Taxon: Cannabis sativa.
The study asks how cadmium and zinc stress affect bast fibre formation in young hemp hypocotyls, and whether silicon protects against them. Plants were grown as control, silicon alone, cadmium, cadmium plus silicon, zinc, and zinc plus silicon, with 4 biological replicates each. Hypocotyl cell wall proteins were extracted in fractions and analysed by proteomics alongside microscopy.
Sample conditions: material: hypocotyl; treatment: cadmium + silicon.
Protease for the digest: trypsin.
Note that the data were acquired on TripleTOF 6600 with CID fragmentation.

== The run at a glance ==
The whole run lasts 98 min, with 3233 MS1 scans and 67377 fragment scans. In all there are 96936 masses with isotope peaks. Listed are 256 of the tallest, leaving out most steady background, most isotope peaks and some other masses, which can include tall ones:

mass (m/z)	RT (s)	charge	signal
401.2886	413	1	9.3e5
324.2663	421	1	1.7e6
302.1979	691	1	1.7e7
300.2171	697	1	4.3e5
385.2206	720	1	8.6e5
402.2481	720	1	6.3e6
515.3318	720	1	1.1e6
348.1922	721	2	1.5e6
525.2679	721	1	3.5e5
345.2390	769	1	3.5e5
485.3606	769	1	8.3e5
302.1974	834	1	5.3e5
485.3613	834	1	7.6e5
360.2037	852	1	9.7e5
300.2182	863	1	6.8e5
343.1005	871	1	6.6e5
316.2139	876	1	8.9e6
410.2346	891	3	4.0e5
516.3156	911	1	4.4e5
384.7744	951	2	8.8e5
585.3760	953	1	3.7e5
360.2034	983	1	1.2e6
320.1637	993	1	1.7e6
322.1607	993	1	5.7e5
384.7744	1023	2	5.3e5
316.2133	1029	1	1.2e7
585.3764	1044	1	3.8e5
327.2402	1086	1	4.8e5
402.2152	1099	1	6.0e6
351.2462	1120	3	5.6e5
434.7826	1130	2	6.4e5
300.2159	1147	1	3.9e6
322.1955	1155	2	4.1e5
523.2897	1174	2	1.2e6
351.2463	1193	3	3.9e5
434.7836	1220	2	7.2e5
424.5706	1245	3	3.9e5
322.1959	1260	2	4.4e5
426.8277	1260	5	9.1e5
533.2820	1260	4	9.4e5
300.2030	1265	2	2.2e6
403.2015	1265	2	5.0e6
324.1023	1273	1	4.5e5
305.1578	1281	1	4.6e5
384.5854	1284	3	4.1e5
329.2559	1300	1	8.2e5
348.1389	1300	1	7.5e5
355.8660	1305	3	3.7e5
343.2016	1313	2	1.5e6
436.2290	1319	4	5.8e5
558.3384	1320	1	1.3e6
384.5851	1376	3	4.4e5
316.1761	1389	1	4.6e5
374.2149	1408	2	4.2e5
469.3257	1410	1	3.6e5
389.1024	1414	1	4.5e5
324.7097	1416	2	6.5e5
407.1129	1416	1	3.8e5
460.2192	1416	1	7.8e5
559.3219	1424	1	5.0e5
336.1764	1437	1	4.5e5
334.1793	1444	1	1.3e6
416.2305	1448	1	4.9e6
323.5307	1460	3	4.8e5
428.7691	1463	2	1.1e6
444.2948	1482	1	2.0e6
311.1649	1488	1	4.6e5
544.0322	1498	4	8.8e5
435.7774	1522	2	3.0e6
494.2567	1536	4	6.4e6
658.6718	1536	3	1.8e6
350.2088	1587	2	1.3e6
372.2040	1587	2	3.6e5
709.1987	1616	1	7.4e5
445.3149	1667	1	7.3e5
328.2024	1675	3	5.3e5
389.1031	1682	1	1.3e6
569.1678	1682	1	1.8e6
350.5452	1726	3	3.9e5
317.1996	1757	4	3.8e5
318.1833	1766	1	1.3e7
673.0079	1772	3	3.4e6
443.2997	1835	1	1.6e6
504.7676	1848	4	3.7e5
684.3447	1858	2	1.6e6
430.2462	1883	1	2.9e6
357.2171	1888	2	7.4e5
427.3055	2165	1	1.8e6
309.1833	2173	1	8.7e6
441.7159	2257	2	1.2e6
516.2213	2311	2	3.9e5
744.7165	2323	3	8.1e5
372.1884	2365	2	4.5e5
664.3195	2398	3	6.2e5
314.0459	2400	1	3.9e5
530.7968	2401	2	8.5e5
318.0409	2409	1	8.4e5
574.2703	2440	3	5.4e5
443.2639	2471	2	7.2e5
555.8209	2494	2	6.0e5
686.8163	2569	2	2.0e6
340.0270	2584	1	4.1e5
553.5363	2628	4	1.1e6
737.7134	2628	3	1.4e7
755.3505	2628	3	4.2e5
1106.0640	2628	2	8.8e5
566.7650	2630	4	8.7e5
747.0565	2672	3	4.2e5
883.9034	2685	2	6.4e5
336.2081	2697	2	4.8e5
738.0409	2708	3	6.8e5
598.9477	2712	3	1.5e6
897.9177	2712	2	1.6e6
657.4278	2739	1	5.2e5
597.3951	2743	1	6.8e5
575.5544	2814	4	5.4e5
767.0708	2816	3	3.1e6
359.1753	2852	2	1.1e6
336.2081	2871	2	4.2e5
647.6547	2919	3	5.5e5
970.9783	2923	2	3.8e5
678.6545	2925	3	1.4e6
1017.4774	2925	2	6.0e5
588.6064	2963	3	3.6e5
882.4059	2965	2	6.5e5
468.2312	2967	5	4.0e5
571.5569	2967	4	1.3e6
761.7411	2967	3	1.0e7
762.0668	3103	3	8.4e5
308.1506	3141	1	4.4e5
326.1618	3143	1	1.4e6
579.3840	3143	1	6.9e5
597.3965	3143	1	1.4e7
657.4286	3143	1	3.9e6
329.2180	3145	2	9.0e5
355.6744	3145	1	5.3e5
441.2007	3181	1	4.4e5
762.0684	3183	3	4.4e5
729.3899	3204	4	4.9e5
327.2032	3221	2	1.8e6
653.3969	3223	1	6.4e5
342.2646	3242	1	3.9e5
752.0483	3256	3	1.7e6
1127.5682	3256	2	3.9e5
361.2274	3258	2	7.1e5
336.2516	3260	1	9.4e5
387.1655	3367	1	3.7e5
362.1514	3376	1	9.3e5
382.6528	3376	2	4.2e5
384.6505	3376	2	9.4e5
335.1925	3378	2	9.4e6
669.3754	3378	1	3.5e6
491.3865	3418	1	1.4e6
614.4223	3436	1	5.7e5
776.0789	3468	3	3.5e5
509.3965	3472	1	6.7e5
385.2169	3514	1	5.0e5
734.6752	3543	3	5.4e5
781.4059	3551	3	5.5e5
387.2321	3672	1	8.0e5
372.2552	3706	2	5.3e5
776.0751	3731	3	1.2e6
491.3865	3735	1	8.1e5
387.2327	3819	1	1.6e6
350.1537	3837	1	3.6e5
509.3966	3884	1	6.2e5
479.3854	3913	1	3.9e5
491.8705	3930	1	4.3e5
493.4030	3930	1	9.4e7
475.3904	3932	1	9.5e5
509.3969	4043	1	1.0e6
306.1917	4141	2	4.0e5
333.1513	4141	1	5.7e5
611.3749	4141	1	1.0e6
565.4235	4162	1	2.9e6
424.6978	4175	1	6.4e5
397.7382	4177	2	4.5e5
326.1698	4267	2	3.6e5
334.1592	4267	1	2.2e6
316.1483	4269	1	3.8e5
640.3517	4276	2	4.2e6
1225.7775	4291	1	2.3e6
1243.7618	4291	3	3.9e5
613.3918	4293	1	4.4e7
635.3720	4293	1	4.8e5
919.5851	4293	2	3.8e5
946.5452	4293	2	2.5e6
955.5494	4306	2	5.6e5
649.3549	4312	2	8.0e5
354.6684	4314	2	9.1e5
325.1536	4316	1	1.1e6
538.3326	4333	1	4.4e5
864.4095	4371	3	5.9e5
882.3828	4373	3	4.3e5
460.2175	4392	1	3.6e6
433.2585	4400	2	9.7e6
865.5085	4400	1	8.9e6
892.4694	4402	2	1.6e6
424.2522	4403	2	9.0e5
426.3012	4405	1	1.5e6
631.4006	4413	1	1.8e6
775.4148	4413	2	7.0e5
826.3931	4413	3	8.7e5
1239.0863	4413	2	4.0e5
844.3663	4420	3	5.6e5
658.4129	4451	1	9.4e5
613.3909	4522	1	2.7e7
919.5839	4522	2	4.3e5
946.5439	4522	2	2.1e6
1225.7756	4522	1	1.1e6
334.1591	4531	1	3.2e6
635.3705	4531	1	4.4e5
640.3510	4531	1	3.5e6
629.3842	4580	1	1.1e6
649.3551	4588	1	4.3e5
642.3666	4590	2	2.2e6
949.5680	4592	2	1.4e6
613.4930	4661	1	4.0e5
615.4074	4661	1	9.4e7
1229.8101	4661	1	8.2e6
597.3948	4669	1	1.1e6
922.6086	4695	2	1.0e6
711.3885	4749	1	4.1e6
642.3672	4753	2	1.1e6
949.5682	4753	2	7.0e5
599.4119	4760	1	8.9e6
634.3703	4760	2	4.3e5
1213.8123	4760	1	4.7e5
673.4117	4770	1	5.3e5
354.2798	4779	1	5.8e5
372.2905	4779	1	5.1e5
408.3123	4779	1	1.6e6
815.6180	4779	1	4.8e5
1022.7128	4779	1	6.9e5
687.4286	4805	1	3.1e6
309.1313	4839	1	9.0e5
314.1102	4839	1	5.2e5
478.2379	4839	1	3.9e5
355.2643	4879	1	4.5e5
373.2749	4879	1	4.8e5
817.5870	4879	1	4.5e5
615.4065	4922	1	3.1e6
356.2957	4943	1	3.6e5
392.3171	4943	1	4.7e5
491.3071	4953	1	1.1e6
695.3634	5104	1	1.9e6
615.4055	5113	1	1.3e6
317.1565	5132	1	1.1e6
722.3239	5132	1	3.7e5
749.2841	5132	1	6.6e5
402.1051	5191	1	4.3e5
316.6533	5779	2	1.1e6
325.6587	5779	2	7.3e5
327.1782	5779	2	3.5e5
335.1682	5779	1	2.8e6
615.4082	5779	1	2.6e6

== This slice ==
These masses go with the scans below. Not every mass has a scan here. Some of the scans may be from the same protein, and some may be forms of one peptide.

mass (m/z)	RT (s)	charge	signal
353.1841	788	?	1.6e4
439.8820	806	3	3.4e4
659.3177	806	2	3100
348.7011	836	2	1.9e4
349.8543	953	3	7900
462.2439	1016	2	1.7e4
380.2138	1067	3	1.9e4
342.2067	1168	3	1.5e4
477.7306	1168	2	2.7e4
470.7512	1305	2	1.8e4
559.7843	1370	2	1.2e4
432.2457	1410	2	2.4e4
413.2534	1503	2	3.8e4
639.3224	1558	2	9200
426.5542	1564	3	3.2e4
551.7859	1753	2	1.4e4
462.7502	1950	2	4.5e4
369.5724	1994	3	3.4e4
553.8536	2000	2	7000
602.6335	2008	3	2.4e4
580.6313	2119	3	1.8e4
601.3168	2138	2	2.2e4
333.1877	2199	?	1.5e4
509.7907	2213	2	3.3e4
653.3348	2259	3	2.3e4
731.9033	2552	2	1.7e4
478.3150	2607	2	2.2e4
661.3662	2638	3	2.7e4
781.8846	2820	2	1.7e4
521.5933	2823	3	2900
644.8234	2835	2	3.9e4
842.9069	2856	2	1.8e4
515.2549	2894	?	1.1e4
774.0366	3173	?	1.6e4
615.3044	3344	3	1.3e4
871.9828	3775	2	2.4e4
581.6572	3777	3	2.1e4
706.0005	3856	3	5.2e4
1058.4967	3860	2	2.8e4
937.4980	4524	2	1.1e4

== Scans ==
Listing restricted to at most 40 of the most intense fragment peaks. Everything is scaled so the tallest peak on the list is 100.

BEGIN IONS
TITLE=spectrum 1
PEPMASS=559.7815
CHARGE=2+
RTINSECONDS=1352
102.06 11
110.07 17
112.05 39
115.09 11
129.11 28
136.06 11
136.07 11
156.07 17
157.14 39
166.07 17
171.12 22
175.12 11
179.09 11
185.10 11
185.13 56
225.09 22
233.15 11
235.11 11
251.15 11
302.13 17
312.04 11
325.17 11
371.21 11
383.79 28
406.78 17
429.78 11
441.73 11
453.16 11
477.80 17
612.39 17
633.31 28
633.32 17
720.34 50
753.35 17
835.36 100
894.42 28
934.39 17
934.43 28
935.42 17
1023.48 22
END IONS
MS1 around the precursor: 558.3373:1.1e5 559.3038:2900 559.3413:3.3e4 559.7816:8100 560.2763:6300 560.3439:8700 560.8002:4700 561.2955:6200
Ion assignments: {"175.12": "y1+ +R", "633.31": "y5+", "720.34": "y6+ +S", "835.36": "y7+ +D", "934.43": "y8+ +V", "185.13": "b2+ +AL", "302.13": "int(VDS)"}
Sequence: ALVDSPDM[+15.9949]VR (0.99)
Source protein: Large ribosomal subunit protein eL14 domain-containing protein (F8388_003714, A0A7J6F744)

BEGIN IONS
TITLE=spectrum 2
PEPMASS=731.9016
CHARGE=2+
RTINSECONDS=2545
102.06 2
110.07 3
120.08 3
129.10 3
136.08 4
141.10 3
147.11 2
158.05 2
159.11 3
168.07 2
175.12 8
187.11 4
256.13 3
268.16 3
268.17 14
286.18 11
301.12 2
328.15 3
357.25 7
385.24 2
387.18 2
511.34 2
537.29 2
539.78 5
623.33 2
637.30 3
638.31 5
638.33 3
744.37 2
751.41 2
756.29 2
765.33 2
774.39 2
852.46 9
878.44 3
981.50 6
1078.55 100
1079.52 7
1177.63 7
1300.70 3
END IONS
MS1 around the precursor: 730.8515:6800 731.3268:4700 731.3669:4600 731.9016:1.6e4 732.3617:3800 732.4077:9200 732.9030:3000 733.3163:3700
Ion assignments: {"175.12": "y1+ +R", "638.33": "y5+", "751.41": "y6+ +L", "852.46": "y7+ +T", "981.50": "y8+ +E", "1078.55": "y9+ +P", "539.78": "y9++", "1177.63": "y10+ +V", "187.11": "b2+ +VS", "286.18": "b3+ +V", "385.24": "b4+ +V", "268.16": "b3-H2O+", "159.11": "a2+", "120.08": "Imm-F"}
Sequence: VSVVPETLTFSQR (0.99)
Source protein: Subtilisin-like protease SBT1.7 (LOC115712746, A0A803PEH3)

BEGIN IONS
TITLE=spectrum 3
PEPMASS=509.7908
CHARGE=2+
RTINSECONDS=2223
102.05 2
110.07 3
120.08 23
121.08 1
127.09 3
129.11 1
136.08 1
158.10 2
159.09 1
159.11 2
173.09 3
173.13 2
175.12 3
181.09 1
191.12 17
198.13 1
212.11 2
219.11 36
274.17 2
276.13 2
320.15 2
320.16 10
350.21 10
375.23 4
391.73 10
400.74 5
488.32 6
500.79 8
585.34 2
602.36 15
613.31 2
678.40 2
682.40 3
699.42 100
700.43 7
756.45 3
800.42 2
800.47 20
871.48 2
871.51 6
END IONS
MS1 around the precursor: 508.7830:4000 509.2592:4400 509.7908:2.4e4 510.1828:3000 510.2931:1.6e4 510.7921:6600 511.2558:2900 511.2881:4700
Ion assignments: {"175.12": "y1+ +R", "375.23": "y3+ +SL", "488.32": "y4+ +L", "602.36": "y5+ +N", "699.42": "y6+ +P", "350.21": "y6++", "800.47": "y7+ +T", "400.74": "y7++", "871.51": "y8+ +A", "219.11": "b2+ +FA", "320.16": "b3+ +T", "585.34": "y5-NH3+", "682.40": "y6-NH3+", "391.73": "y7-H2O++", "191.12": "a2+", "500.79": "parent-H2O++", "173.09": "int(AT)", "212.11": "int(PN)", "120.08": "Imm-F"}
Sequence: FATPNLSLR (0.99)
Source protein: peroxidase (G4B88_019761, A0A7J6HUI7)

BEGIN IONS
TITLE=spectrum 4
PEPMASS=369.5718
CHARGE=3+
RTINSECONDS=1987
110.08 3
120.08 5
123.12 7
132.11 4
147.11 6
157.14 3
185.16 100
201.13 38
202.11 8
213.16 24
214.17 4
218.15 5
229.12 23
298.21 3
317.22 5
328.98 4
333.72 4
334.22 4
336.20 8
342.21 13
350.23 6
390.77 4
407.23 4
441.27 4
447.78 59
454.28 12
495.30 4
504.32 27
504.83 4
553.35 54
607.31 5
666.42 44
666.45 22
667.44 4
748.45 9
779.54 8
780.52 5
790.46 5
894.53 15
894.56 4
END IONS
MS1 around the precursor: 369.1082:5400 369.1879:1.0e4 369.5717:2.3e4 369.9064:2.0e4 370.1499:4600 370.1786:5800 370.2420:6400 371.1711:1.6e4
Ion assignments: {"147.11": "y1+ +K", "218.15": "y2+ +A", "317.22": "y3+ +V", "454.28": "y4+ +H", "553.35": "y5+ +V", "666.42": "y6+ +I", "333.72": "y6++", "894.53": "y8+ +DL", "447.78": "y8++", "504.32": "y9++ +I", "213.16": "b2+ +VI", "441.27": "b4+ +DL", "201.13": "y2-NH3+", "495.30": "y9-H2O++", "185.16": "a2+", "229.12": "int(ID)", "336.20": "int(VHV)", "342.21": "int(IDL)"}
Sequence: VIDLIVHVAK (0.99)
Source protein: glyceraldehyde-3-phosphate dehydrogenase (phosphorylating) (A0A803P8F1)

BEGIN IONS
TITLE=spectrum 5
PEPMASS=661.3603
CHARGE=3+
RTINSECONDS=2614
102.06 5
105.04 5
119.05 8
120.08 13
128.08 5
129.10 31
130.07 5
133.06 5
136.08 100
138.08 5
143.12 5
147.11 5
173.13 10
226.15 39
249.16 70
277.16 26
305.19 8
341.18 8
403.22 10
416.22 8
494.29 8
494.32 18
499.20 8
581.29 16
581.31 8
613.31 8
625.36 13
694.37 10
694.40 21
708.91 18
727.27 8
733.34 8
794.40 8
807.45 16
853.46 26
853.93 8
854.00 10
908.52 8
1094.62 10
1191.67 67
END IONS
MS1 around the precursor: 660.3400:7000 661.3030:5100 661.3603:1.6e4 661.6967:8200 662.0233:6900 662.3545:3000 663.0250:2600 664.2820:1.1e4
Ion assignments: {"147.11": "y1+ +K", "305.19": "y3+ +GT", "581.29": "y5+ +FE", "694.37": "y6+ +L", "807.45": "y7+ +I", "908.52": "y8+ +T", "1094.62": "y10+ +SV", "1191.67": "y11+ +P", "708.91": "y13++ +PK", "853.46": "y16++ +SSD", "277.16": "b2+ +YL", "129.10": "y1-H2O+", "416.22": "y4-H2O+", "249.16": "a2+", "226.15": "int(PK)", "341.18": "int(DPK)", "120.08": "Imm-F", "136.08": "Imm-Y"}
Sequence: YLSSDPKPSVTILFEGTK (0.99)
Source protein: Subtilisin-like protease SBT1.7 (LOC115712746, A0A803PEH3)

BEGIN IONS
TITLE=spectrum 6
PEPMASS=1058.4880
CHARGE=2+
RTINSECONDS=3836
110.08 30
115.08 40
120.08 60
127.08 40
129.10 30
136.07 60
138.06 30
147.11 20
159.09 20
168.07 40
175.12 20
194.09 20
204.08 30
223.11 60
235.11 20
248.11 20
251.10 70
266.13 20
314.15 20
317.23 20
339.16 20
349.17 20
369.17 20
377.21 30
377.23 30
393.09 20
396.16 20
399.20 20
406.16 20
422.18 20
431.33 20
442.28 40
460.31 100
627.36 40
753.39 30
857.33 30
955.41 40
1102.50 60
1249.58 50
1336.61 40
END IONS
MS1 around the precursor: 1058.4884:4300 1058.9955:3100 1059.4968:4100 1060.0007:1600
Ion assignments: {"147.11": "y1+ +K", "377.23": "y3+ +MV", "753.39": "y7+", "1102.50": "y10+ +FSD", "1249.58": "y11+ +F", "1336.61": "y12+ +S", "251.10": "b2+ +SY", "223.11": "a2+", "120.08": "Imm-F", "136.07": "Imm-Y"}
Sequence: SYVNSQTSFFSDFASAMVK (0.90)
Source protein: Peroxidase (A0A803NSN1)

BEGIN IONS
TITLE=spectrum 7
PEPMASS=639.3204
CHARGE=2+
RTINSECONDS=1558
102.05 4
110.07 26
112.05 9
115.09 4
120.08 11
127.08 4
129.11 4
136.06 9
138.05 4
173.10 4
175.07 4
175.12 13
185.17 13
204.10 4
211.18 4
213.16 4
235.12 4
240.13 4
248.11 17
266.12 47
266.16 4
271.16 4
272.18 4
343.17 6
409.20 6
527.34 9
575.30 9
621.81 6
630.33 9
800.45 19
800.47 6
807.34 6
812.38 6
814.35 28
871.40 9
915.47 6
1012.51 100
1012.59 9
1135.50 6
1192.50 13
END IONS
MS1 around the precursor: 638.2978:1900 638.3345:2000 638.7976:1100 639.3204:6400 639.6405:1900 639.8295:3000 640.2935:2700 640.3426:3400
Ion assignments: {"175.12": "y1+ +R", "527.34": "y5+", "800.45": "y7+ +WS", "915.47": "y8+ +D", "1012.51": "y9+ +P", "575.30": "y10++ +H", "266.12": "b3+ +GAH", "248.11": "b3-H2O+", "630.33": "parent-H2O++", "110.07": "Imm-H"}
Sequence: GAHPDWSPAAIR (0.90)
Source protein: Subtilisin-like protease SBT1.7 (LOC115712746, A0A803PEH3)

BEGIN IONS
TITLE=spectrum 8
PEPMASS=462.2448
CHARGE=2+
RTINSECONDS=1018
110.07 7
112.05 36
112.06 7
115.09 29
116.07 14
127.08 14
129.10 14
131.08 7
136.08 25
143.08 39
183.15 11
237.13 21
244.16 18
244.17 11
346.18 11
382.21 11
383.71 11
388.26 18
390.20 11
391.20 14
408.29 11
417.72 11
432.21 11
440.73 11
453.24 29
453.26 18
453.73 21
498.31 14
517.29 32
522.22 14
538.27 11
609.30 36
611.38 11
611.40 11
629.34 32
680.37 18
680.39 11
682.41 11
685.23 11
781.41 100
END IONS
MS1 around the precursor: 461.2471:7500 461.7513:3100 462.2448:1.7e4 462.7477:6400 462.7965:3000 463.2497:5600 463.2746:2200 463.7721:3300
Ion assignments: {"388.26": "y3+ +QIK", "517.29": "y4+ +E", "680.37": "y5+ +Y", "781.41": "y6+ +T", "143.08": "b2+ +AA", "382.21": "y6-H2O++", "417.72": "y7-H2O++", "115.09": "a2+", "453.24": "parent-H2O++", "453.73": "parent-NH3++", "522.22": "int(TYEQ)", "136.08": "Imm-Y"}
Sequence: AATYEQIK (0.55)
Source protein: glyceraldehyde-3-phosphate dehydrogenase (phosphorylating) (A0A803P8F1), if the peptide is right

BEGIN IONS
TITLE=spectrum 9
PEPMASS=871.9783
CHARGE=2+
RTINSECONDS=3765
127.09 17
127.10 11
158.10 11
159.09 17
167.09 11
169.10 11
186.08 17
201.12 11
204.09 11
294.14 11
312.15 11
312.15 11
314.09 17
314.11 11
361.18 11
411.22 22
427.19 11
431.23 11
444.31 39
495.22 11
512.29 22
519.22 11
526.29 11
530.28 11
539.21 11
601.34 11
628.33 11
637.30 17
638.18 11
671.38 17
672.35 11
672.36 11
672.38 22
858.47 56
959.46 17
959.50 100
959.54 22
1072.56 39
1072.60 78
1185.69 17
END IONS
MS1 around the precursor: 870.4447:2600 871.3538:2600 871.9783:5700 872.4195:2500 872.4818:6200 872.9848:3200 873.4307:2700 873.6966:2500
Ion assignments: {"431.23": "y3+ +QQR", "601.34": "y5+ +GI", "672.38": "y6+ +A", "858.47": "y7+ +W", "959.50": "y8+ +T", "1072.60": "y9+ +I", "1185.69": "y10+ +L", "671.38": "b6+", "158.10": "y1-NH3+", "427.19": "b4-H2O+", "201.12": "a2+", "159.09": "Imm-W"}
Sequence: LDESLLITWAGIQQR (0.99)
Source protein: Monocopper oxidase-like protein SKU5 (LOC115716038, A0A803PM57)

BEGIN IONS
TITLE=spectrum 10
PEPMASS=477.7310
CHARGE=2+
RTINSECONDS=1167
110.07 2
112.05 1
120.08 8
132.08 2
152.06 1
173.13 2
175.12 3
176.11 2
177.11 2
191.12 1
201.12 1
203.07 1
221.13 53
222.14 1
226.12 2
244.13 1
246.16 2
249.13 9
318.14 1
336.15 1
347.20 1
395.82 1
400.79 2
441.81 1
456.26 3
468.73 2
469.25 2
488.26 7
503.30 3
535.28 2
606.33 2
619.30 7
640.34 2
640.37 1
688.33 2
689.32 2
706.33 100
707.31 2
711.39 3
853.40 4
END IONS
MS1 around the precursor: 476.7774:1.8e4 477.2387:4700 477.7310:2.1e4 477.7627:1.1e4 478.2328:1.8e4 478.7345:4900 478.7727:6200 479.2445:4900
Ion assignments: {"246.16": "y2+ +AR", "488.26": "y4+ +NQ", "619.30": "y5+ +M", "706.33": "y6+ +S", "853.40": "y7+ +F", "249.13": "b2+ +TF", "336.15": "b3+ +S", "688.33": "y6-H2O+", "221.13": "a2+", "468.73": "parent-H2O++", "120.08": "Imm-F"}
Sequence: TFSMNQAR (0.98)
Source protein: Monocopper oxidase-like protein SKU5 (LOC115716038, A0A803PM57)

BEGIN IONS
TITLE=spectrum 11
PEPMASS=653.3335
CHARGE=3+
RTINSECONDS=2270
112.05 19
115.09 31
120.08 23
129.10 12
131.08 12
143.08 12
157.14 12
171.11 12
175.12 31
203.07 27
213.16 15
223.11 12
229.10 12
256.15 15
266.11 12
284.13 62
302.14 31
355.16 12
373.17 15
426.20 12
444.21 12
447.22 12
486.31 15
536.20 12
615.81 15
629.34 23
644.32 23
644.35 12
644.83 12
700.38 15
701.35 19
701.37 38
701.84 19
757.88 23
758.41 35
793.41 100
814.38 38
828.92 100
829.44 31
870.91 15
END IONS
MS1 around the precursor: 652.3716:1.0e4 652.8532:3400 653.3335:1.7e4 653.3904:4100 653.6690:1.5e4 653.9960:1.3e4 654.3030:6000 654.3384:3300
Ion assignments: {"175.12": "y1+ +R", "615.81": "y10++", "644.32": "y11++ +G", "701.35": "y12++ +N", "757.88": "y13++ +L", "793.41": "y14++ +A", "828.92": "y15++ +A", "203.07": "b2+ +DS", "373.17": "b4+ +VA", "444.21": "b5+ +A", "700.38": "y6-NH3+", "284.13": "b3-H2O+", "355.16": "b4-H2O+", "426.20": "b5-H2O+", "115.09": "int(AA-CO)", "143.08": "int(AA)", "171.11": "int(VA)"}
Sequence: DSVAALNGPTWEVETGRR (0.90)
Source protein: peroxidase (G4B88_019761, A0A7J6HUI7)

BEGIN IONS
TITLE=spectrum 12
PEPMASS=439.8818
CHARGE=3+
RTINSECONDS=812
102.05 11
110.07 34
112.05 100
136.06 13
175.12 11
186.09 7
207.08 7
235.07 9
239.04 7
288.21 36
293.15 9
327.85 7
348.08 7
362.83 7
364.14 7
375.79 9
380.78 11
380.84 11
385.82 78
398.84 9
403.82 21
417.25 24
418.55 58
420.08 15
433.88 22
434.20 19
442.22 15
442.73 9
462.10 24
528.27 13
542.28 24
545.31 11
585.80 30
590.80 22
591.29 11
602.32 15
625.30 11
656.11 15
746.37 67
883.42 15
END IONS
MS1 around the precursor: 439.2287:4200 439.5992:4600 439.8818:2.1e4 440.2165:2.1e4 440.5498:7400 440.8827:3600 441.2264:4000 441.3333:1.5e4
Ion assignments: {"175.12": "y1+ +R", "288.21": "y2+ +I", "417.25": "y3+ +E", "545.31": "y4+ +Q", "602.32": "y5+ +G", "746.37": "y7+ +GS", "883.42": "y8+ +H", "442.22": "y8++", "542.28": "y10++ +SI", "585.80": "y11++ +S", "235.07": "b2+ +M[+15.9949]S", "528.27": "y4-NH3+", "293.15": "y5-NH3++", "207.08": "a2+", "433.88": "parent-H2O+++", "434.20": "parent-NH3+++", "110.07": "Imm-H"}
Sequence: M[+15.9949]SSIHGSGQEIR (0.99)
Source protein: Peroxidase (LOC115723402, A0A803NKV4)

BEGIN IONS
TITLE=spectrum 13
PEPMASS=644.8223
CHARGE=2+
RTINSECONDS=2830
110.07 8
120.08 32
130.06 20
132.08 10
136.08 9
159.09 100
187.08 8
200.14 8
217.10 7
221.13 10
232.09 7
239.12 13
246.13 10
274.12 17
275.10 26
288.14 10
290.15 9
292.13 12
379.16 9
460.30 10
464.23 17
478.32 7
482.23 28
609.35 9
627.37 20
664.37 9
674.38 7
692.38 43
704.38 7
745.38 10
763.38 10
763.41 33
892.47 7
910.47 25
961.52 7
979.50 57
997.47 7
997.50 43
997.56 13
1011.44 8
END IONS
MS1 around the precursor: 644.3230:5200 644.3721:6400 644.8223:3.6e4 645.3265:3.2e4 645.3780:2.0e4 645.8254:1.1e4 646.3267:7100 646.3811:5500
Ion assignments: {"292.13": "y2+ +WS", "379.16": "y3+ +S", "239.12": "b2+ +HT", "482.23": "b5+ +VGS", "290.15": "b6++ +P", "763.41": "b8+ +IA", "910.47": "b9+ +F", "997.50": "b10+ +S", "274.12": "y2-H2O+", "464.23": "b5-H2O+", "892.47": "b9-H2O+", "979.50": "b10-H2O+", "110.07": "Imm-H", "120.08": "Imm-F", "159.09": "Imm-W"}
Sequence: HTVGSPIAFSWS (0.95)
Source protein: Subtilisin-like protease SBT1.7 (LOC115712746, A0A803PEH3)

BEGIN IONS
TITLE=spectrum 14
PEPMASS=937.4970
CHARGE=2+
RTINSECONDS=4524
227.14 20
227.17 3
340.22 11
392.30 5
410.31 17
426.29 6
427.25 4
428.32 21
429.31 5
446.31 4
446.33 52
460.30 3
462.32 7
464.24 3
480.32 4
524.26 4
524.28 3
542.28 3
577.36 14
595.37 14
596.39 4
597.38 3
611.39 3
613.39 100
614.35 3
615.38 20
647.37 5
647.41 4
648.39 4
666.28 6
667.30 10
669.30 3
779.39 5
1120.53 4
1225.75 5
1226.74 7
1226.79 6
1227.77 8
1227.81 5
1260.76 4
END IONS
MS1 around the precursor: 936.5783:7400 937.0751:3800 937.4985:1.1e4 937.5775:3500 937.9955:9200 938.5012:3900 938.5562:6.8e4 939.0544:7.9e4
Ion assignments: {"464.24": "y4+", "666.28": "y6+ +SD", "779.39": "y7+ +L", "1120.53": "y10+ +NLN", "227.14": "b2+ +[+42.0106]-AL", "340.22": "b3+ +L", "542.28": "b5+ +SD", "524.28": "b5-H2O+"}
Sequence: [+42.0106]-ALLSDLVNLNLSDSTEK (0.90)
Source protein: Glutamine synthetase (LOC115715831, A0AB40ED06)

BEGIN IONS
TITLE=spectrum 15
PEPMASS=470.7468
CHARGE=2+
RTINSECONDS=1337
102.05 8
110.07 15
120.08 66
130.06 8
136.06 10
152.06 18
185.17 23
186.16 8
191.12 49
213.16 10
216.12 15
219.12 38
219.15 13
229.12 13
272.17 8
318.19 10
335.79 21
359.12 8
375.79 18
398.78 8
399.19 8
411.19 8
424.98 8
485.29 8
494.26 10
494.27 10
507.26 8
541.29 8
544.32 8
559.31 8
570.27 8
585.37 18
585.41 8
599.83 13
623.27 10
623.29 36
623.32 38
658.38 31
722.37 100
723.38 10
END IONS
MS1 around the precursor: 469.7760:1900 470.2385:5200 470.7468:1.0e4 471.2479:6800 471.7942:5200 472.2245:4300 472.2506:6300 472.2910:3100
Ion assignments: {"494.27": "y4+", "623.32": "y5+ +E", "219.12": "b2+ +AF", "318.19": "b3+ +V", "191.12": "a2+", "229.12": "int(VE)", "120.08": "Imm-F"}
Sequence: AFVESM[+15.9949]IK (0.85)
Source protein: Peroxidase (LOC115723402, A0A803NKV4)

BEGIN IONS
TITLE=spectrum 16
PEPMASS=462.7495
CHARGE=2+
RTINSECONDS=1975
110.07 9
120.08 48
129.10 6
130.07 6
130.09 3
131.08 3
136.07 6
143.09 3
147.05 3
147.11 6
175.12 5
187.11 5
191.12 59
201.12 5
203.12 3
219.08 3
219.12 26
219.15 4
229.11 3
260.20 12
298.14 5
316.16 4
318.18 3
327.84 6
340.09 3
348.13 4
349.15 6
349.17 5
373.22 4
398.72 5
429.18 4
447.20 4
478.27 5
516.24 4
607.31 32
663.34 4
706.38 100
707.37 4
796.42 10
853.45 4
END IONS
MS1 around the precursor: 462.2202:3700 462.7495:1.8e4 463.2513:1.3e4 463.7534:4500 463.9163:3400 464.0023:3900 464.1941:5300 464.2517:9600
Relative to scan 15, this peptide measures about 15.99 Da lighter. Recurring here: that scan's b2+ and b3+. Shifted by that mass: scan 15's y4+ to 478.27, y5+ to 607.31.
Ion assignments: {"147.11": "y1+ +K", "260.20": "y2+ +I", "478.27": "y4+ +SM", "607.31": "y5+ +E", "706.38": "y6+ +V", "853.45": "y7+ +F", "219.12": "b2+ +AF", "318.18": "b3+ +V", "130.09": "y1-NH3+", "516.24": "b5-H2O+", "191.12": "a2+", "219.08": "int(SM)", "120.08": "Imm-F"}
Sequence: AFVESMIK (0.98)
Source protein: Peroxidase (LOC115723402, A0A803NKV4)

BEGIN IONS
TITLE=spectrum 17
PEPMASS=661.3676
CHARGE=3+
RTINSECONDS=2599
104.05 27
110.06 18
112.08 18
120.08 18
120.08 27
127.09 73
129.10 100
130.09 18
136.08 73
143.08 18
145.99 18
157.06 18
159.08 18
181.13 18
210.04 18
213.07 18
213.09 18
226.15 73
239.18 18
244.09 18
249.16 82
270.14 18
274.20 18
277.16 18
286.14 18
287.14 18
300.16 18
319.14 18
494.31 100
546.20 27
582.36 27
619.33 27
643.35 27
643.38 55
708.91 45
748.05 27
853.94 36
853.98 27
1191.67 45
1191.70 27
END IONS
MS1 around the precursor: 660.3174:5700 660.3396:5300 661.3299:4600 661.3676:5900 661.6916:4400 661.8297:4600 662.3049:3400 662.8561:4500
Same precursor as scan 5 and at about the same time. Shared peaks include that scan's b2+, y11+ and y13++.
Ion assignments: {"1191.67": "y11+", "708.91": "y13++ +PK", "277.16": "b2+ +YL", "129.10": "y1-H2O+", "130.09": "y1-NH3+", "249.16": "a2+", "120.08": "Imm-F", "136.08": "Imm-Y"}
Sequence: YLSSDPKPSVTILFEGTK (0.60)
Source protein: Subtilisin-like protease SBT1.7 (LOC115712746, A0A803PEH3), if the peptide is right

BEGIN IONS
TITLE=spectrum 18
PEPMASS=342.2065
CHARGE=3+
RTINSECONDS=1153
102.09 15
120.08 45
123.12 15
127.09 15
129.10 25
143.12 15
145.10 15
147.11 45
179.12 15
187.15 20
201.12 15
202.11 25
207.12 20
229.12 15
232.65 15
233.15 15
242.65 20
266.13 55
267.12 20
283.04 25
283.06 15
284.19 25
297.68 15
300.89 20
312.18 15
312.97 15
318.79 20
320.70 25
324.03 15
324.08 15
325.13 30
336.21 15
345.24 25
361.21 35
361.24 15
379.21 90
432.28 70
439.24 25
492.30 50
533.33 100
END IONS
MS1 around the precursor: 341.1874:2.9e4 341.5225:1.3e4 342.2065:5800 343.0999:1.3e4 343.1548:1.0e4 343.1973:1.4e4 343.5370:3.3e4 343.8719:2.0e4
Ion assignments: {"147.11": "y1+ +K", "361.24": "y3+ +TI", "432.28": "y4+ +A", "533.33": "y5+ +T", "266.13": "b2+ +HQ", "379.21": "b3+ +L", "492.30": "b4+ +I", "129.10": "y1-H2O+", "336.21": "parent-H2O+++"}
Sequence: HQLITATIK (0.90)
Source protein: 23 kDa subunit of oxygen evolving system of photosystem II (A0A803QLG8)

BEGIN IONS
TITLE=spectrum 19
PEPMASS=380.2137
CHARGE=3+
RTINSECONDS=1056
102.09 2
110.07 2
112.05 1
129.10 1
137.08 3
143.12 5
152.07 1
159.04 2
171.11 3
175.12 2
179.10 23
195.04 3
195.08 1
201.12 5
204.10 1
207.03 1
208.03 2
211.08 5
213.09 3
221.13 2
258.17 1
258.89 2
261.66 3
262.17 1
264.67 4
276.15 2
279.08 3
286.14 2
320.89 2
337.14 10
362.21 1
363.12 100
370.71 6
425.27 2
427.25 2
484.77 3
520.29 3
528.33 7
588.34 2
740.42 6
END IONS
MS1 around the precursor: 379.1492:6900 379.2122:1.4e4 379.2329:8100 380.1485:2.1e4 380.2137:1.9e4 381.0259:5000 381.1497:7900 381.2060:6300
Ion assignments: {"528.33": "y4+", "264.67": "y4++", "740.42": "y6+ +PD", "370.71": "y6++", "427.25": "y7++ +L", "484.77": "y8++ +D", "520.29": "y9++ +A", "171.11": "b2+ +VA", "286.14": "b3+ +D", "129.10": "y1-H2O+", "143.12": "a2+"}
Sequence: VADLPDPQRK (0.98)
Source protein: Patellin-3 (LOC115718869, A0A803PXC4)

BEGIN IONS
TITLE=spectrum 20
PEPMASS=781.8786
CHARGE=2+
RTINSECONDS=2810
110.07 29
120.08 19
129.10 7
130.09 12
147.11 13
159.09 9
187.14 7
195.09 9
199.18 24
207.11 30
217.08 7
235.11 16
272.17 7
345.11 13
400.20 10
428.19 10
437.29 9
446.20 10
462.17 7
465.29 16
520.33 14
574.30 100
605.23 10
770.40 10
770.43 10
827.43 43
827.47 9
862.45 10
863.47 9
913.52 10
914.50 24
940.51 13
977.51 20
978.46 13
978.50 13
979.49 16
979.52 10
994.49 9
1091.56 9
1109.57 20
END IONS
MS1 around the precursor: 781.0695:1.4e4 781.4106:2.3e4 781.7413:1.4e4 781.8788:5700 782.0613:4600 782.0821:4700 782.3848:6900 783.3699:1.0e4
Ion assignments: {"147.11": "y1+ +K", "574.30": "y5+", "770.43": "y7+ +PV", "827.43": "y8+ +G", "940.51": "y9+ +L", "235.11": "b2+ +SF", "129.10": "y1-H2O+", "130.09": "y1-NH3+", "979.52": "y10-H2O+", "605.23": "b6-H2O+", "207.11": "a2+", "217.08": "int(DT)", "120.08": "Imm-F", "159.09": "Imm-W"}
Sequence: SFDDTGLGPVPSGWK (0.90)
Source protein: Subtilisin-like protease SBT1.7 (LOC115712746, A0A803PEH3)

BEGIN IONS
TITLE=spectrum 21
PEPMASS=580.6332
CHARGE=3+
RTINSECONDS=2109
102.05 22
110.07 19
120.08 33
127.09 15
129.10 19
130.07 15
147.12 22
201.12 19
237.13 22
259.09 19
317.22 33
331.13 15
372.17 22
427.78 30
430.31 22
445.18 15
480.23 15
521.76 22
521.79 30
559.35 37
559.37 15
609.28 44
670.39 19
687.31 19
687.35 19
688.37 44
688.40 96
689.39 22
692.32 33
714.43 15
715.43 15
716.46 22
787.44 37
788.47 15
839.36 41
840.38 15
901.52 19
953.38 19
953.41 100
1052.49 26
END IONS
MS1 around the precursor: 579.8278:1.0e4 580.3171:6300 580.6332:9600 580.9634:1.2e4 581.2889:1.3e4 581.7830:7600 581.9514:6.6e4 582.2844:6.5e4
Ion assignments: {"317.22": "y3+ +AVK", "430.31": "y4+ +I", "559.35": "y5+ +E", "688.40": "y6+ +E", "787.44": "y7+ +V", "237.13": "b2+ +VH", "480.23": "b4+ +GW", "609.28": "b5+ +E", "839.36": "b7+ +TE", "953.41": "b8+ +N", "1052.49": "b9+ +V", "129.10": "y1-H2O+", "670.39": "y6-H2O+", "692.32": "b6-H2O+", "110.07": "Imm-H"}
Sequence: VHGWETENVEEIAVK (0.99)
Source protein: Adenosine kinase (LOC115705417, A0A803R9F5)

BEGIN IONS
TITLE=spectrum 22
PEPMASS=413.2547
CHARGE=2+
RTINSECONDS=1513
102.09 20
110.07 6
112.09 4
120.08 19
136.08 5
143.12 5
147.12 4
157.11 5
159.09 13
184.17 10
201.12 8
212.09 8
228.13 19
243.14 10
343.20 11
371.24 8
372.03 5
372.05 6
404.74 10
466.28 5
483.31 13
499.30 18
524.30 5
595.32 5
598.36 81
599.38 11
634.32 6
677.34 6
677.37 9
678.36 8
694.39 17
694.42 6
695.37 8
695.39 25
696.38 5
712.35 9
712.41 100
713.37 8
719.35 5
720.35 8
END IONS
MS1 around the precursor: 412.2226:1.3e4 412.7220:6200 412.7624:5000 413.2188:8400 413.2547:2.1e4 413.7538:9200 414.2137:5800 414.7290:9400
Ion assignments: {"343.20": "y3+ +PNI", "499.30": "y4+ +R", "598.36": "y5+ +V", "712.41": "y6+ +N", "228.13": "b2+ +LN", "483.31": "b4+ +VR", "694.39": "b6+ +PN", "695.39": "y6-NH3+", "466.28": "b4-NH3+", "677.37": "b6-NH3+", "404.74": "parent-NH3++", "112.09": "Imm-R-NH3"}
Sequence: LNVRPNI (0.98)
Source protein: Catalase (LOC115713788, A0A803NJU1)

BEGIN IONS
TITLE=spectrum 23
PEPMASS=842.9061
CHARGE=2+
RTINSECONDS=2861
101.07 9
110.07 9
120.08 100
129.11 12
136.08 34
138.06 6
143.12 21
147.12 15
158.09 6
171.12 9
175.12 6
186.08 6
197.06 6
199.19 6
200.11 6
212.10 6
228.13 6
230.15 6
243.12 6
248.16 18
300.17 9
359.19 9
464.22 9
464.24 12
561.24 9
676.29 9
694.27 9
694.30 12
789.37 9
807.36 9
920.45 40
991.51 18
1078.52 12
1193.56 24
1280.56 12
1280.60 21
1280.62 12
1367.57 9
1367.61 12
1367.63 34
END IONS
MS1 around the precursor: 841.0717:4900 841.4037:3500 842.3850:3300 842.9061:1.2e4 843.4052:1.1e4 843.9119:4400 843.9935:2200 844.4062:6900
Ion assignments: {"248.16": "y2+ +TK", "464.24": "y4+ +SE", "920.45": "y8+", "1078.52": "y10+ +SA", "1193.56": "y11+ +D", "1280.60": "y12+ +S", "1367.61": "y13+ +S", "694.30": "b7+", "991.51": "b10+ +ALL", "230.15": "y2-H2O+", "359.19": "y3-H2O+", "561.24": "y5-H2O+", "789.37": "y7-H2O+", "300.17": "b3-H2O+", "676.29": "b7-H2O+", "143.12": "a2+", "120.08": "Imm-F"}
Sequence: GLFSSDSALLDDSETK (0.99)
Source protein: peroxidase (G4B88_019761, A0A7J6HUI7)

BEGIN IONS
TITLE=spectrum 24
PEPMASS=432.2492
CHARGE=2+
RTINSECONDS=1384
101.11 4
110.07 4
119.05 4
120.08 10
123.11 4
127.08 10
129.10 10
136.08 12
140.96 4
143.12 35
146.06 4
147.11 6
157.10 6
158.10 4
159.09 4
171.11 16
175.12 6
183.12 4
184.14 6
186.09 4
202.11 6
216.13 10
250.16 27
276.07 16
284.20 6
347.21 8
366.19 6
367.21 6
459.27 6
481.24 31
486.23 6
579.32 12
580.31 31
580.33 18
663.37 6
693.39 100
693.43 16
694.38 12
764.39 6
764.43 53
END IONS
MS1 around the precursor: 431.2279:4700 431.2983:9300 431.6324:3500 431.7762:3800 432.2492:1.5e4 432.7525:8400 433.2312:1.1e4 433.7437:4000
Ion assignments: {"147.11": "y1+ +K", "481.24": "y4+ +NYG", "580.31": "y5+ +V", "693.39": "y6+ +L", "347.21": "y6++", "764.43": "y7+ +A", "171.11": "b2+ +VA", "143.12": "a2+", "136.08": "Imm-Y"}
Sequence: VALVNYGK (0.60)
Source protein: Large ribosomal subunit protein eL14 domain-containing protein (F8388_003714, A0A7J6F744), if the peptide is right

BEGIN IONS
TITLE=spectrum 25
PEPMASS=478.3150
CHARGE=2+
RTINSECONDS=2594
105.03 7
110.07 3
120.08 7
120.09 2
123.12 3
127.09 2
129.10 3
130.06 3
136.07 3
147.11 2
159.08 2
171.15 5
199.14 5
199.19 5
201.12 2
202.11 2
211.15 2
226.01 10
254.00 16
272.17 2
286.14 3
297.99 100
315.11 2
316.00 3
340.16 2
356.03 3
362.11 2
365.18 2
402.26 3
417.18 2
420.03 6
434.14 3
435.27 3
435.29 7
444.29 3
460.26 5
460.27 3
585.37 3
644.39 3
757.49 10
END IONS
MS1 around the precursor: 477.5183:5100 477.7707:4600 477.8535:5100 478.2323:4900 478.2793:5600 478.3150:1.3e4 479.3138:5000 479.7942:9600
Ion assignments: {"147.11": "y1+ +K", "444.29": "y4+ +PSL", "644.39": "y6+ +SL", "757.49": "y7+ +L", "199.14": "b2+ +VV", "129.10": "y1-H2O+", "171.15": "a2+"}
Sequence: VVLSLPSLK (0.55)
Source protein: Cell wall hydroxyproline-rich glycoprotein (G4B88_008165, A0A7J6I929), if the peptide is right

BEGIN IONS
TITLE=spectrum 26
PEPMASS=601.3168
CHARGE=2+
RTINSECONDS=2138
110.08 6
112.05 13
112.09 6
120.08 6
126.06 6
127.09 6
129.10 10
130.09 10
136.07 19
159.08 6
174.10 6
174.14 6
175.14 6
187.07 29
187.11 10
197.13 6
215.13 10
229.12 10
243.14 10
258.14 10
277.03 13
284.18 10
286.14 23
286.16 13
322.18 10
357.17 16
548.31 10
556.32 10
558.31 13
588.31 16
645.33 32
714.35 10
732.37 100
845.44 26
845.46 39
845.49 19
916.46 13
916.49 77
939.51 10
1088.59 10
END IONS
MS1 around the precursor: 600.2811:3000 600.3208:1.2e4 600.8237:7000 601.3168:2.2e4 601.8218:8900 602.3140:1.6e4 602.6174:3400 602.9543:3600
Ion assignments: {"588.31": "y5+", "645.33": "y6+ +G", "732.37": "y7+ +S", "845.46": "y8+ +L", "916.49": "y9+ +A", "187.07": "b2+ +DA", "286.14": "b3+ +V", "357.17": "b4+ +A", "129.10": "y1-H2O+", "714.35": "y7-H2O+", "159.08": "a2+", "258.14": "a3+"}
Sequence: DAVALSGGPTWK (0.99)
Source protein: Peroxidase (LOC115723402, A0A803NKV4)

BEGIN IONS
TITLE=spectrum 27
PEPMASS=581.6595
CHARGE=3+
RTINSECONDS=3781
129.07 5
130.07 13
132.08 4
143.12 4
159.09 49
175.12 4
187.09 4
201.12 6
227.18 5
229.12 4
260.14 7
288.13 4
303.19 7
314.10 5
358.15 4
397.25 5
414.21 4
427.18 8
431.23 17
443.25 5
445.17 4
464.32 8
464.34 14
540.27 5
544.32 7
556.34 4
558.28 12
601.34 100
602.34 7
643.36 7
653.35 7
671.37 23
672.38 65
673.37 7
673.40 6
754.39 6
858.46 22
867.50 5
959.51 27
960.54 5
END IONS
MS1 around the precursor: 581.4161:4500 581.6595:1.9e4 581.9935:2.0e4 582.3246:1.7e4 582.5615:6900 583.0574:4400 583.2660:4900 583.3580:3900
Same neutral mass as scan 9, in a different charge state and at about the same time. The peaks in common include that scan's b6+, y3+, y5+, y6+, y7+ and y8+.
Ion assignments: {"431.23": "y3+ +QQR", "544.32": "y4+ +I", "601.34": "y5+ +G", "672.38": "y6+ +A", "858.46": "y7+ +W", "959.51": "y8+ +T", "229.12": "b2+ +LD", "558.28": "b5+ +ESL", "671.37": "b6+ +L", "414.21": "y3-NH3+", "427.18": "b4-H2O+", "540.27": "b5-H2O+", "653.35": "b6-H2O+", "867.50": "b8-H2O+", "201.12": "a2+", "129.07": "int(AG)", "227.18": "int(LL)", "159.09": "Imm-W"}
Sequence: LDESLLITWAGIQQR (0.99)
Source protein: Monocopper oxidase-like protein SKU5 (LOC115716038, A0A803PM57)

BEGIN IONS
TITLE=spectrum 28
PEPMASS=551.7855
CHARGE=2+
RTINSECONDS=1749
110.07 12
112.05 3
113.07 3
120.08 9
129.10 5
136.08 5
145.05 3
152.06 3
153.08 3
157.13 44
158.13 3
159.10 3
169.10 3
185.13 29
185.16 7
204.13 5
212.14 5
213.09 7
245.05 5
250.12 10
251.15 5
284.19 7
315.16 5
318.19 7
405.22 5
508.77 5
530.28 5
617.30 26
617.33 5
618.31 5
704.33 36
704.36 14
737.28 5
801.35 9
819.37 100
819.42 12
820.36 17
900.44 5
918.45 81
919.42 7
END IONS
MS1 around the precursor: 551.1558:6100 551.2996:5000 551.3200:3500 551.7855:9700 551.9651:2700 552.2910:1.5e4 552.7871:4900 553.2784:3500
Against scan 1, this peptide measures about 15.99 Da lighter. Shared peaks include that scan's b2+. Shifted by that mass: that scan's y6+ to 704.33, y7+ to 819.37, y8+ to 918.45.
Ion assignments: {"405.22": "y3+ +MVR", "617.30": "y5+ +PD", "704.33": "y6+ +S", "819.37": "y7+ +D", "918.45": "y8+ +V", "185.13": "b2+ +AL", "284.19": "b3+ +V", "801.35": "y7-H2O+", "900.44": "y8-H2O+", "157.13": "a2+"}
Sequence: ALVDSPDMVR (0.99)
Source protein: Large ribosomal subunit protein eL14 domain-containing protein (F8388_003714, A0A7J6F744)

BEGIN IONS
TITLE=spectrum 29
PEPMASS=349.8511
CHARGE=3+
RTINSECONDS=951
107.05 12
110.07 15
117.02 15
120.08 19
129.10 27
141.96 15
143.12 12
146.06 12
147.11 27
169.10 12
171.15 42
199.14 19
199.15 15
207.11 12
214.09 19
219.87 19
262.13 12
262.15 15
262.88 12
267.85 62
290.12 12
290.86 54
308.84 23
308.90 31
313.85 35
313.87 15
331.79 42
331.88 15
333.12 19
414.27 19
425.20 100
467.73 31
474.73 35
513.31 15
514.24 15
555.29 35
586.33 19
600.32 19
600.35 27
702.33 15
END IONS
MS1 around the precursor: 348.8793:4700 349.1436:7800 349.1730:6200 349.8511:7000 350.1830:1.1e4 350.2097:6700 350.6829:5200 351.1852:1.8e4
Ion assignments: {"147.11": "y1+ +K", "555.29": "y5+", "702.33": "y6+ +M[+15.9949]", "425.20": "y7++ +F", "474.73": "y8++ +V", "199.14": "b2+ +VV", "171.15": "a2+", "110.07": "Imm-H", "120.08": "Imm-F"}
Sequence: VVFM[+15.9949]HGVDK (0.60)
Source protein: Patellin-3 (LOC115718869, A0A803PXC4), if the peptide is right

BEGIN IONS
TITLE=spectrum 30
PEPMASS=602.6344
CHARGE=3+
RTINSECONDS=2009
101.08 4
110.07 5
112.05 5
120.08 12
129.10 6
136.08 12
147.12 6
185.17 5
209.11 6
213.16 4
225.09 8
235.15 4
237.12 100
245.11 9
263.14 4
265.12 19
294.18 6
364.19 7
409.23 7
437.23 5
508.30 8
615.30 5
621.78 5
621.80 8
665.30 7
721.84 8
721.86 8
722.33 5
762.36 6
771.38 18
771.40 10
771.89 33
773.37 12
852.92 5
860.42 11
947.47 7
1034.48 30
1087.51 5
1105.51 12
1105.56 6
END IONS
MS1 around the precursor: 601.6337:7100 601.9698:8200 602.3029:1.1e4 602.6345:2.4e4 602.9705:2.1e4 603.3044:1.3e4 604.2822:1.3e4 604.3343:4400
Ion assignments: {"147.12": "y1+ +K", "294.18": "y2+ +F", "615.30": "y5+ +SSF", "773.37": "y7+ +GT", "860.42": "y8+ +S", "1034.48": "y10+ +SS", "1105.51": "y11+ +A", "621.80": "y12++ +H", "665.30": "y13++ +S", "721.84": "y14++ +L", "771.38": "y15++ +V", "852.92": "y16++ +Y", "265.12": "b2+ +TY", "364.19": "b3+ +V", "129.10": "y1-H2O+", "1087.51": "y11-H2O+", "237.12": "a2+", "263.14": "int(YV)", "110.07": "Imm-H", "120.08": "Imm-F"}
Sequence: TYVLSHASSSGTSSFFK (0.99)
Source protein: peroxidase (G4B88_019761, A0A7J6HUI7)

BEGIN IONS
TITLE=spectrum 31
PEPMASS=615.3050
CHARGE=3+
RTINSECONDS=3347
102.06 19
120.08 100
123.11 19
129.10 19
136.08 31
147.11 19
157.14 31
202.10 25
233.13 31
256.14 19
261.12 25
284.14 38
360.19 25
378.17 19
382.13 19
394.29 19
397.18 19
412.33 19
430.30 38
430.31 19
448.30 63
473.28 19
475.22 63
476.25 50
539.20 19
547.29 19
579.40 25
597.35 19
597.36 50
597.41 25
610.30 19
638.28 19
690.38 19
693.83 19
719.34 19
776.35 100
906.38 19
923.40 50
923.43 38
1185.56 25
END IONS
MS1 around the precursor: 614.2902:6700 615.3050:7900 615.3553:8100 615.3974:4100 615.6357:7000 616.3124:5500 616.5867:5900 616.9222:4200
Ion assignments: {"476.25": "y4+", "719.34": "y6+ +NE", "776.35": "y7+ +G", "923.43": "y8+ +F", "1185.56": "y10+ +YV", "157.14": "a2+", "378.17": "int(YVD)", "475.22": "int(PYVD)", "638.28": "int(PYVDY)", "120.08": "Imm-F", "136.08": "Imm-Y"}
Sequence: ALPYVDYVFGNETEAR (0.90)
Source protein: Adenosine kinase (LOC115705417, A0A803R9F5)

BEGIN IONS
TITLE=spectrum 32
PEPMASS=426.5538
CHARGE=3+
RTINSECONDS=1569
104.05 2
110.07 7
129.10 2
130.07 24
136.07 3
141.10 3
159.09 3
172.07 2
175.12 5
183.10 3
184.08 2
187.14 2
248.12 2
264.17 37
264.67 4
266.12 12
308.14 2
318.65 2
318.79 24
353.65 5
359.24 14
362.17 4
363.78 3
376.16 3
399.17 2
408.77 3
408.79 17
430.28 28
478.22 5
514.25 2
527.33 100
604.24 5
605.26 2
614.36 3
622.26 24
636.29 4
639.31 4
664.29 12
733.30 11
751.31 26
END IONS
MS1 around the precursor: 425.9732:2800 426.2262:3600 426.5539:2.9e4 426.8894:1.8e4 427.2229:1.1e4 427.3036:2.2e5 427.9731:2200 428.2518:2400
Same neutral mass as scan 7, in a different charge state and at about the same time. Shared peaks include scan 7's b3+, y1+ and y5+.
Ion assignments: {"175.12": "y1+ +R", "359.24": "y3+ +AI", "430.28": "y4+ +A", "527.33": "y5+ +P", "264.17": "y5++", "614.36": "y6+ +S", "266.12": "b3+ +GAH", "664.29": "b6+ +PDW", "751.31": "b7+ +S", "376.16": "b7++", "248.12": "b3-H2O+", "733.30": "b7-H2O+", "636.29": "a6+", "399.17": "int(PDW)", "110.07": "Imm-H", "159.09": "Imm-W"}
Sequence: GAHPDWSPAAIR (0.99)
Source protein: Subtilisin-like protease SBT1.7 (LOC115712746, A0A803PEH3)

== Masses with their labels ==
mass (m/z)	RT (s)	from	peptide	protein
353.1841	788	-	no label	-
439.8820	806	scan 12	M[+15.9949]SSIHGSGQEIR	Peroxidase (A0A803NKV4)
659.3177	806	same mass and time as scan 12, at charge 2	M[+15.9949]SSIHGSGQEIR	Peroxidase (A0A803NKV4)
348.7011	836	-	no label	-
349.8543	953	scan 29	VVFM[+15.9949]HGVDK (uncertain)	Patellin-3 (A0A803PXC4), if the peptide is right
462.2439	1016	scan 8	AATYEQIK (uncertain)	glyceraldehyde-3-phosphate dehydrogenase (phosphorylating) (A0A803P8F1), if the peptide is right
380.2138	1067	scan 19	VADLPDPQRK	Patellin-3 (A0A803PXC4)
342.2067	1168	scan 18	HQLITATIK	23 kDa subunit of oxygen evolving system of photosystem II (A0A803QLG8)
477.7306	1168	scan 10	TFSMNQAR	Monocopper oxidase-like protein SKU5 (A0A803PM57)
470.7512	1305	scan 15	AFVESM[+15.9949]IK	Peroxidase (A0A803NKV4)
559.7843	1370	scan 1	ALVDSPDM[+15.9949]VR	Large ribosomal subunit protein eL14 domain-containing protein (A0A7J6F744)
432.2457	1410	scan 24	VALVNYGK (uncertain)	Large ribosomal subunit protein eL14 domain-containing protein (A0A7J6F744), if the peptide is right
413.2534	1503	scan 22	LNVRPNI	Catalase (A0A803NJU1)
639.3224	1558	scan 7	GAHPDWSPAAIR	Subtilisin-like protease SBT1.7 (A0A803PEH3)
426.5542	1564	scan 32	GAHPDWSPAAIR	Subtilisin-like protease SBT1.7 (A0A803PEH3)
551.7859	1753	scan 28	ALVDSPDMVR	Large ribosomal subunit protein eL14 domain-containing protein (A0A7J6F744)
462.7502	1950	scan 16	AFVESMIK	Peroxidase (A0A803NKV4)
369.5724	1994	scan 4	VIDLIVHVAK	glyceraldehyde-3-phosphate dehydrogenase (phosphorylating) (A0A803P8F1)
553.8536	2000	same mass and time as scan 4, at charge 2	VIDLIVHVAK	glyceraldehyde-3-phosphate dehydrogenase (phosphorylating) (A0A803P8F1)
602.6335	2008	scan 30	TYVLSHASSSGTSSFFK	peroxidase (A0A7J6HUI7)
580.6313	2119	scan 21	VHGWETENVEEIAVK	Adenosine kinase (A0A803R9F5)
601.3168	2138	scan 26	DAVALSGGPTWK	Peroxidase (A0A803NKV4)
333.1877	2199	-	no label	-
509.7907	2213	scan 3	FATPNLSLR	peroxidase (A0A7J6HUI7)
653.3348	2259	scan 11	DSVAALNGPTWEVETGRR	peroxidase (A0A7J6HUI7)
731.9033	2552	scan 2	VSVVPETLTFSQR	Subtilisin-like protease SBT1.7 (A0A803PEH3)
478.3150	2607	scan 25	VVLSLPSLK (uncertain)	Cell wall hydroxyproline-rich glycoprotein (A0A7J6I929), if the peptide is right
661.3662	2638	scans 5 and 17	YLSSDPKPSVTILFEGTK	Subtilisin-like protease SBT1.7 (A0A803PEH3)
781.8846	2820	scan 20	SFDDTGLGPVPSGWK	Subtilisin-like protease SBT1.7 (A0A803PEH3)
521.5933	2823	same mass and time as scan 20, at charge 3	SFDDTGLGPVPSGWK	Subtilisin-like protease SBT1.7 (A0A803PEH3)
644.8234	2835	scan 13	HTVGSPIAFSWS	Subtilisin-like protease SBT1.7 (A0A803PEH3)
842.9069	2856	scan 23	GLFSSDSALLDDSETK	peroxidase (A0A7J6HUI7)
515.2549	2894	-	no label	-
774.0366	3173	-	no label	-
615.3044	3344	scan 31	ALPYVDYVFGNETEAR	Adenosine kinase (A0A803R9F5)
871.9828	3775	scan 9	LDESLLITWAGIQQR	Monocopper oxidase-like protein SKU5 (A0A803PM57)
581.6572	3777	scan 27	LDESLLITWAGIQQR	Monocopper oxidase-like protein SKU5 (A0A803PM57)
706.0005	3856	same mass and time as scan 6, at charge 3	SYVNSQTSFFSDFASAMVK	Peroxidase (A0A803NSN1)
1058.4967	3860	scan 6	SYVNSQTSFFSDFASAMVK	Peroxidase (A0A803NSN1)
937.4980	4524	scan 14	[+42.0106]-ALLSDLVNLNLSDSTEK	Glutamine synthetase (A0AB40ED06)

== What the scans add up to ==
- Scans 2, 5, 7, 13, 20 and 32: 5 peptides of Subtilisin-like protease SBT1.7 (LOC115712746, A0A803PEH3). These scans cover residues 146-160, 458-475, 555-566, 701-713 and 746-757 of its 757 residues. Scan 17 may belong here too.
- Scans 3, 11, 23 and 30: 4 peptides of peroxidase (G4B88_019761, A0A7J6HUI7). These scans cover residues 619-627, 659-676 and 792-824 of its 854 residues.
- Scans 9, 10 and 27: 2 peptides of Monocopper oxidase-like protein SKU5 (LOC115716038, A0A803PM57). These scans cover residues 78-92 and 335-342 of its 594 residues.
- Scans 12, 15, 16 and 26: 3 peptides of Peroxidase (LOC115723402, A0A803NKV4). These scans cover residues 129-140 and 293-312 of its 319 residues.
- Scans 21 and 31: 2 peptides of Adenosine kinase (LOC115705417, A0A803R9F5). These scans cover residues 209-224 and 229-243 of its 341 residues.